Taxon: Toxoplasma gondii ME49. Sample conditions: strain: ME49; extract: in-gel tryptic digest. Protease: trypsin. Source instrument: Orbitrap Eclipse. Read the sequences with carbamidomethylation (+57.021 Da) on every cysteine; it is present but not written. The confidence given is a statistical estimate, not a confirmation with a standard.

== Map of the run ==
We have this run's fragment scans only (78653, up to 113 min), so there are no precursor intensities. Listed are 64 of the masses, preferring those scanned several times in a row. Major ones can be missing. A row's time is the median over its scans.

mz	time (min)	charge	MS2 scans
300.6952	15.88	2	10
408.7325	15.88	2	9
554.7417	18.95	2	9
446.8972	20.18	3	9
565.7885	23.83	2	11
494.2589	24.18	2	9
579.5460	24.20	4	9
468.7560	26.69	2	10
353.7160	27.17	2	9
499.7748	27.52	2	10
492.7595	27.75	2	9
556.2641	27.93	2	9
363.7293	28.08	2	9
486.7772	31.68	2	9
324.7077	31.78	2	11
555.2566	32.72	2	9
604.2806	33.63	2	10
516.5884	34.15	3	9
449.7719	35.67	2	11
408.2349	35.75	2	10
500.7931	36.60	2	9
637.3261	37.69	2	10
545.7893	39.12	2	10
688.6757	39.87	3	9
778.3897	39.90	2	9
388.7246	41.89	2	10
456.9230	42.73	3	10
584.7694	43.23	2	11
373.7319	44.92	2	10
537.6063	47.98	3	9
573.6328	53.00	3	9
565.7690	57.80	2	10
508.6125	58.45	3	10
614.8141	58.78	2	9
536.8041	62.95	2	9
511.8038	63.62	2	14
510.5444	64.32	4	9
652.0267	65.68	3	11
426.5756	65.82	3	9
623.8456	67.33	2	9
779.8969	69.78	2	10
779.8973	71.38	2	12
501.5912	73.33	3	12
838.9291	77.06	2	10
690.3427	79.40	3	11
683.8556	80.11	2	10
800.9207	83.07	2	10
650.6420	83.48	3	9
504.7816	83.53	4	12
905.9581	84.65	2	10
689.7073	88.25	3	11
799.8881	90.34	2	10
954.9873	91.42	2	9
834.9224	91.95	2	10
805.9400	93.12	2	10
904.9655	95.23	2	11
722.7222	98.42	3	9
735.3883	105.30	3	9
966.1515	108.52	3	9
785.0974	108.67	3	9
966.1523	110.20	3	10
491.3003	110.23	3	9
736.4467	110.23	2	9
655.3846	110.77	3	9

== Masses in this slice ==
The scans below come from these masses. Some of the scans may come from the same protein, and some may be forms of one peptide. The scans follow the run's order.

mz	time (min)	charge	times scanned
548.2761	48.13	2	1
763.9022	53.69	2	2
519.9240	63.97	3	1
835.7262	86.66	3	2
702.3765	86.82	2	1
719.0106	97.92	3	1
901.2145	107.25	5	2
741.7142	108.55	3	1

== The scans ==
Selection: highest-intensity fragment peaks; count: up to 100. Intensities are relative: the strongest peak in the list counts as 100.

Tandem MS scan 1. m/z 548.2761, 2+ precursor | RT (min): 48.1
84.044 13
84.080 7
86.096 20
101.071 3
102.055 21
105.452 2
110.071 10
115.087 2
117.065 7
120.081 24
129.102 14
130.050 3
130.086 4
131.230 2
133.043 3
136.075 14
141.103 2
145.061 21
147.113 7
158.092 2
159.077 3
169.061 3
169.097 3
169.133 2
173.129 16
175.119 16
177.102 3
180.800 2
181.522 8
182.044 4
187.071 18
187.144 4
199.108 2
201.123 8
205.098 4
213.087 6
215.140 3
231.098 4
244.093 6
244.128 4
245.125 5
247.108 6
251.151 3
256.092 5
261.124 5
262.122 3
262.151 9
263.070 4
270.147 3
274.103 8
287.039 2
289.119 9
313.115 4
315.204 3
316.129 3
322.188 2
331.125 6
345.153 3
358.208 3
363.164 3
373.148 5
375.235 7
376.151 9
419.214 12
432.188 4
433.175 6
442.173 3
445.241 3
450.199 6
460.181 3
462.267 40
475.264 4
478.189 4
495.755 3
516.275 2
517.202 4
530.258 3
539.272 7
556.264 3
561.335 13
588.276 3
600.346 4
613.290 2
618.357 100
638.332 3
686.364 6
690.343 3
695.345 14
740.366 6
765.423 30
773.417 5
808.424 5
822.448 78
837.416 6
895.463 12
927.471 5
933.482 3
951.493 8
Best candidate: SGEGFGVSLSR
ID confidence: confident
Peak assignments:
Imm-E-H2O 84.044
Imm-L/I 86.096
Imm-E 102.055
a(2) 117.065
Imm-F 120.081
b(2) 145.061
y(1)-NH3 158.092
internal GE-CO 159.077
internal GE-H2O 169.061
internal SL-CO 173.129
y(1) 175.119
internal GF-CO 177.102
internal GE 187.071
internal SL 201.123
internal GF 205.098
internal GEG 244.093
internal GVS 244.128
y(2)-NH3 245.125
b(3)-H2O 256.092
y(2) 262.151
b(3) 274.103
b(4)-H2O 313.115
b(4) 331.125
y(3)-NH3 358.208
y(3) 375.235
y(4)-NH3 445.241
a(5) 450.199
b(5)-H2O 460.181
y(4) 462.267
b(5) 478.189
y(10)-H2O(2+) 495.755
b(6)-H2O 517.202
precursor-H2O(2+) 539.272
y(5) 561.335
y(6)-H2O 600.346
y(6) 618.357
y(7) 765.423
y(8) 822.448
y(9)-H2O 933.482
y(9) 951.493

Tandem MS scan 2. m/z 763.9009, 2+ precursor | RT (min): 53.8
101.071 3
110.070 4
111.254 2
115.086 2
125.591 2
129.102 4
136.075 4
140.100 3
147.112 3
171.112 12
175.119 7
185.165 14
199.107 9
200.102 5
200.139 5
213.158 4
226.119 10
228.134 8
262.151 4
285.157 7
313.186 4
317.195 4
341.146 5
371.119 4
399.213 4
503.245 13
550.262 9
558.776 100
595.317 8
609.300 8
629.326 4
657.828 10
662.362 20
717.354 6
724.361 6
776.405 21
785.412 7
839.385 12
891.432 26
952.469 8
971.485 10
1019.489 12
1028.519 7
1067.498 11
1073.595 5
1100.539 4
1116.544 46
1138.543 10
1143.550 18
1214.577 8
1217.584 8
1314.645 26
Best candidate: LVPTPQDNPTFAAR
ID confidence: confident
Peak assignments:
Imm-Q 101.071
internal PT-CO 171.112
y(1) 175.119
a(2) 185.165
internal PT 199.107
b(2) 213.158
internal PQ 226.119
y(3) 317.195
internal PQD 341.146
y(10)-NH3(2+) 550.262
y(10)(2+) 558.776
y(11)(2+) 609.300
y(12)(2+) 657.828
y(6) 662.362
y(7) 776.405
y(8) 891.432
y(9) 1019.489
y(10) 1116.544
y(11) 1217.584
y(12) 1314.645

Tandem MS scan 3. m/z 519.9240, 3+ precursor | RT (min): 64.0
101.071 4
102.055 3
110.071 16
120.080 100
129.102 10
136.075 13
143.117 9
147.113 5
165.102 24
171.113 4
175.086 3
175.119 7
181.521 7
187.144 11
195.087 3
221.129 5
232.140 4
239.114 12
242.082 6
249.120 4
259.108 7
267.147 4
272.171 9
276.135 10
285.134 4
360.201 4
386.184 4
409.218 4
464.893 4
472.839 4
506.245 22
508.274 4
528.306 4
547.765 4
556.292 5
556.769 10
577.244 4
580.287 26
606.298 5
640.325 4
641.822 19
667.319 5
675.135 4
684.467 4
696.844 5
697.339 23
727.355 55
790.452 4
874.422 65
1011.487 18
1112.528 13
Best candidate: FQAVTHFFGYQGR
ID confidence: confident
Peak assignments:
Imm-Q 101.071
Imm-H 110.071
Imm-F 120.080
Imm-Y 136.075
internal AV-CO 143.117
internal AV 171.113
y(1) 175.119
y(2) 232.140
internal TH 239.114
b(2)-NH3 259.108
b(2) 276.135
internal HF 285.134
y(3) 360.201
internal THF 386.184
internal AVTH 409.218
y(8)(2+) 506.245
y(9)-H2O(2+) 547.765
y(9)(2+) 556.769
y(5) 580.287
y(10)(2+) 606.298
y(11)(2+) 641.822
b(6)-NH3 667.319
y(12)-H2O(2+) 696.844
y(12)-NH3(2+) 697.339
y(6) 727.355
y(7) 874.422
y(8) 1011.487
y(9) 1112.528

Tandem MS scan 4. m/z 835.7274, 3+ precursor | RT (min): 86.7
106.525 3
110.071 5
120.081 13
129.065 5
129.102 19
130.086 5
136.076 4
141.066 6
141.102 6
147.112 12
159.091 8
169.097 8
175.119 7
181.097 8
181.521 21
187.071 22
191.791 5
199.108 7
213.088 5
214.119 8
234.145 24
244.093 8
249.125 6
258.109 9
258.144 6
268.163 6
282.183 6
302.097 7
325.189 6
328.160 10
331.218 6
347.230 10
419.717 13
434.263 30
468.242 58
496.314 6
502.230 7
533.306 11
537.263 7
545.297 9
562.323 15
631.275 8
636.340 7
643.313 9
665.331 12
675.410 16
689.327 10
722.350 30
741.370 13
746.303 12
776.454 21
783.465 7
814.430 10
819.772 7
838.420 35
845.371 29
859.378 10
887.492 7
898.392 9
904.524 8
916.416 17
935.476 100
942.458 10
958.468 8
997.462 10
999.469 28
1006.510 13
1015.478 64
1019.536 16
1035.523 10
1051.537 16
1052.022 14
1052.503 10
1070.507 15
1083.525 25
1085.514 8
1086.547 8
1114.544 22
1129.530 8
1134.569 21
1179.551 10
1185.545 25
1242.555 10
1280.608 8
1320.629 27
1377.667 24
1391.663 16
Best candidate: LPALTTGDDDADGEGAAPPGSAFFGR
ID confidence: fairly confident
Peak assignments:
Imm-F 120.081
y(1) 175.119
internal ADG 244.093
internal EGA 258.109
b(3) 282.183
internal DDA 302.097
y(8)(2+) 419.717
y(9)(2+) 468.242
b(5) 496.314
y(7) 741.370
y(8) 838.420
y(9) 935.476
b(10) 999.469
y(10) 1006.510
b(11)-H2O 1052.503
b(11) 1070.507
y(12) 1134.569
b(12) 1185.545
b(13) 1242.555
y(14) 1320.629
Probable second peptide in the scan: VPAGFEEDLGVAGEDDQTLQSLSK [z=3] - y(1) 147.112, y(2) 234.145, b(4) 325.189, y(3) 347.230, y(4) 434.263, y(5) 562.323, y(6) 675.410, y(7) 776.454, b(8) 845.371, b(10) 1015.478, y(9) 1019.536, b(11) 1114.544, y(13) 1391.663

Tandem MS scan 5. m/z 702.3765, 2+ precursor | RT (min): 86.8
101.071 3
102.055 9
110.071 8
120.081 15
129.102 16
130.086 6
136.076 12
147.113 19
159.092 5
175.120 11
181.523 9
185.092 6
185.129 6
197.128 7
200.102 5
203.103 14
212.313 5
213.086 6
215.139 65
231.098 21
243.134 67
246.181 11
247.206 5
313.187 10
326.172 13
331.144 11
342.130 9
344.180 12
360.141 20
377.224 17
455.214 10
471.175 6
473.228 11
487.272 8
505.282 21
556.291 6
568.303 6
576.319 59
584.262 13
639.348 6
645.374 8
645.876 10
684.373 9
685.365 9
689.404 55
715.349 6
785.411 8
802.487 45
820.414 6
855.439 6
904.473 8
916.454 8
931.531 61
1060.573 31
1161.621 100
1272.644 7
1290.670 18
Best candidate: LETEELLAQMVK
ID confidence: confident
Peak assignments:
Imm-Q 101.071
Imm-E 102.055
y(1)-H2O 129.102
y(1)-NH3 130.086
y(1) 147.113
internal LA 185.129
internal AQ 200.102
internal ET-CO 203.103
internal ET-H2O 213.086
a(2) 215.139
internal ET 231.098
b(2) 243.134
y(2) 246.181
internal LAQ 313.187
b(3)-H2O 326.172
internal AQM 331.144
internal ETE-H2O 342.130
b(3) 344.180
internal ETE 360.141
y(3) 377.224
b(4)-H2O 455.214
b(4) 473.228
y(4)-H2O 487.272
y(4) 505.282
y(5) 576.319
b(5)-H2O 584.262
y(6) 689.404
b(6) 715.349
y(7) 802.487
y(8) 931.531
y(9) 1060.573
y(10) 1161.621
y(11)-H2O 1272.644
y(11) 1290.670

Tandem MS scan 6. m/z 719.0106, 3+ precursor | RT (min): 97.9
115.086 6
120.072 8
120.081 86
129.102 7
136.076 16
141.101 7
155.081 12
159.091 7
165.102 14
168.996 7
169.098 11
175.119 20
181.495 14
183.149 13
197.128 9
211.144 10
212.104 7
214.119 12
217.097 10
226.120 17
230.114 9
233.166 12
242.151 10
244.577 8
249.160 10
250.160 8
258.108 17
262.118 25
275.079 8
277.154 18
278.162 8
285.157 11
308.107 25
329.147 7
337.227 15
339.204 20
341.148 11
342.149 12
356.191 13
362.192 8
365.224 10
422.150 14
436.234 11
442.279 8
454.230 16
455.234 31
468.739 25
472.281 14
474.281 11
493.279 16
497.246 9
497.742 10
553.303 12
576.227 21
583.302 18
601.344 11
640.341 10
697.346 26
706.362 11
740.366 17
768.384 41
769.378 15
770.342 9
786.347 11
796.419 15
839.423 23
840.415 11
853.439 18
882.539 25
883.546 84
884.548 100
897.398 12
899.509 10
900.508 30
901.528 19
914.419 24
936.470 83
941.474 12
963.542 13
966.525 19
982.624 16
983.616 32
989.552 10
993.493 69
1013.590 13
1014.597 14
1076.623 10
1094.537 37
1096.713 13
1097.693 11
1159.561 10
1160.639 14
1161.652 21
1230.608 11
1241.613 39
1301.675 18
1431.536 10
Best candidate: FCNPGPIQFTGPAANFFNR
ID confidence: confident
Peak assignments:
Imm-F 120.081
y(1) 175.119
internal GPA 226.120
b(2) 308.107
internal PIQ 339.204
b(3) 422.150
y(3) 436.234
y(8)(2+) 468.739
internal PGPIQ 493.279
y(9)(2+) 497.246
b(5) 576.227
y(4) 583.302
y(5) 697.346
y(6) 768.384
y(7) 839.423
b(8)-NH3 897.398
b(8) 914.419
y(8) 936.470
y(9) 993.493
y(10) 1094.537
y(11) 1241.613

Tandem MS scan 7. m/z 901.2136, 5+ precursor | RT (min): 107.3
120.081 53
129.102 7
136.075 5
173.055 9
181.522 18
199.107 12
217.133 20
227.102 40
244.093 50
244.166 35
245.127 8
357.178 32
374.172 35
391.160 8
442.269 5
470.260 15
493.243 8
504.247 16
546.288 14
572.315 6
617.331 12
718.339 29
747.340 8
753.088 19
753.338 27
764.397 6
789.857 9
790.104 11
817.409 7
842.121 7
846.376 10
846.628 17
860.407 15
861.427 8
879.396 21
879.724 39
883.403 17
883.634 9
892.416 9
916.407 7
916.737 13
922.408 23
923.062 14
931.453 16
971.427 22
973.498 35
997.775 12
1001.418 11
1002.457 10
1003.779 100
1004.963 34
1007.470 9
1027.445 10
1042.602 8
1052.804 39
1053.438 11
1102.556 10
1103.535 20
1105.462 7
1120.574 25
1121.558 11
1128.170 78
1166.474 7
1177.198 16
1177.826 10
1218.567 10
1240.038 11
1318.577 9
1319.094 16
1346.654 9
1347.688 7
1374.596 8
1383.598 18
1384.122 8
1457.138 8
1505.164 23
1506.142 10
Best candidate: DGALLFDQLFPEFPFEGTSMNHPQHYAGHDTANVGDSSQPK
ID confidence: fairly confident
Peak assignments:
Imm-F 120.081
y(1)-H2O 129.102
Imm-Y 136.075
b(2) 173.055
internal PE-CO 199.107
internal FP-CO 217.133
internal PE 227.102
b(3) 244.093
y(2) 244.166
internal FP 245.127
b(4) 357.178
internal FPE 374.172
internal FDQ 391.160
a(5) 442.269
b(5) 470.260
internal LFDQ 504.247
y(5) 546.288
b(6) 617.331
y(7) 718.339
internal PEFPFE 747.340
y(8) 817.409
b(8) 860.407
y(25)(3+) 879.396
y(25)(3+) iso1 879.724
y(17)-H2O(2+) 883.403
y(17)(2+) 892.416
y(26)(3+) 922.408
y(9) 931.453
y(27)(3+) 971.427
b(9) 973.498
y(28)(3+) 1003.779
y(19)(2+) 1004.963
y(29)(3+) 1052.804
b(10)-H2O 1102.556
y(11) 1103.535
b(10) 1120.574
y(31)(3+) 1128.170
y(32)(3+) 1177.198
y(12) 1218.567
y(25)(2+) 1318.577
b(12) 1346.654
y(26)-NH3(2+) 1374.596
y(28)(2+) 1505.164

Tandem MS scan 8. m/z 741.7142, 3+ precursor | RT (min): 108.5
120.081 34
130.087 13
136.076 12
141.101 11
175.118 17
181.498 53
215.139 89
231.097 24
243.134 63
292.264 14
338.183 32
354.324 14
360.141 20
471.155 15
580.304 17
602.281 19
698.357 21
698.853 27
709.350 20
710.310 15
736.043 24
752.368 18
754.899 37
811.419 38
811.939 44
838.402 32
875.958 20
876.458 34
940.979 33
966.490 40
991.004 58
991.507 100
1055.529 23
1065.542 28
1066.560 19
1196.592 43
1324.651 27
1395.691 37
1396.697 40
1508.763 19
Against scan 5, this peptide measures about 819.38 Da heavier. Shared peaks include scan 5's b(2). Moved by the same mass: scan 5's y(1) to 966.490 (y(7) here), y(2) to 1065.542 (y(8) here), y(3) to 1196.592 (y(9) here), y(4) to 1324.651 (y(10) here), y(5) to 1395.691 (y(11) here).
Best candidate: LETEELLAQMVKEELEYR
ID confidence: confident
Peak assignments:
Imm-Y 136.076
y(1) 175.118
a(2) 215.139
internal ET 231.097
b(2) 243.134
y(2) 338.183
internal ETE 360.141
y(4) 580.304
y(11)(2+) 698.357
y(11)(2+) iso1 698.853
y(5) 709.350
precursor-NH3(3+) 736.043
y(12)(2+) 754.899
y(13)(2+) 811.419
y(6) 838.402
y(14)(2+) 875.958
y(14)(2+) iso1 876.458
y(7) 966.490
y(16)(2+) 991.004
y(16)(2+) iso1 991.507
y(17)(2+) 1055.529
y(8) 1065.542
y(9) 1196.592
y(10) 1324.651
y(11) 1395.691
y(11) iso1 1396.697
y(12) 1508.763

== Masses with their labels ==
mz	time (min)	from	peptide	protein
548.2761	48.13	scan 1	SGEGFGVSLSR	Probable ATP-dependent 6-phosphofructokinase (A0A125YZ29)
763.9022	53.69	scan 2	LVPTPQDNPTFAAR	Probable ATP-dependent 6-phosphofructokinase (A0A125YZ29)
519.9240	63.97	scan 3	FQAVTHFFGYQGR	Probable ATP-dependent 6-phosphofructokinase (A0A125YZ29)
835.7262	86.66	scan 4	LPALTTGDDDADGEGAAPPGSAFFGR	Probable ATP-dependent 6-phosphofructokinase (A0A125YZ29)
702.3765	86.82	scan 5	LETEELLAQMVK	Probable ATP-dependent 6-phosphofructokinase (A0A125YZ29)
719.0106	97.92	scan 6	FCNPGPIQFTGPAANFFNR	Probable ATP-dependent 6-phosphofructokinase (A0A125YZ29)
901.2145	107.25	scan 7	DGALLFDQLFPEFPFEGTSMNHPQHYAGHDTANVGDSSQPK	-
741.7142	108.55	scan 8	LETEELLAQMVKEELEYR	Probable ATP-dependent 6-phosphofructokinase (A0A125YZ29)

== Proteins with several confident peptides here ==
- Scans 1, 2, 3, 4, 5, 6 and 8: 7 peptides of Probable ATP-dependent 6-phosphofructokinase (TGME49_240890, A0A125YZ29). These scans cover residues 1112-1129, 1139-1151, 1208-1221, 1278-1296 and 1356-1392 of its 1399 residues.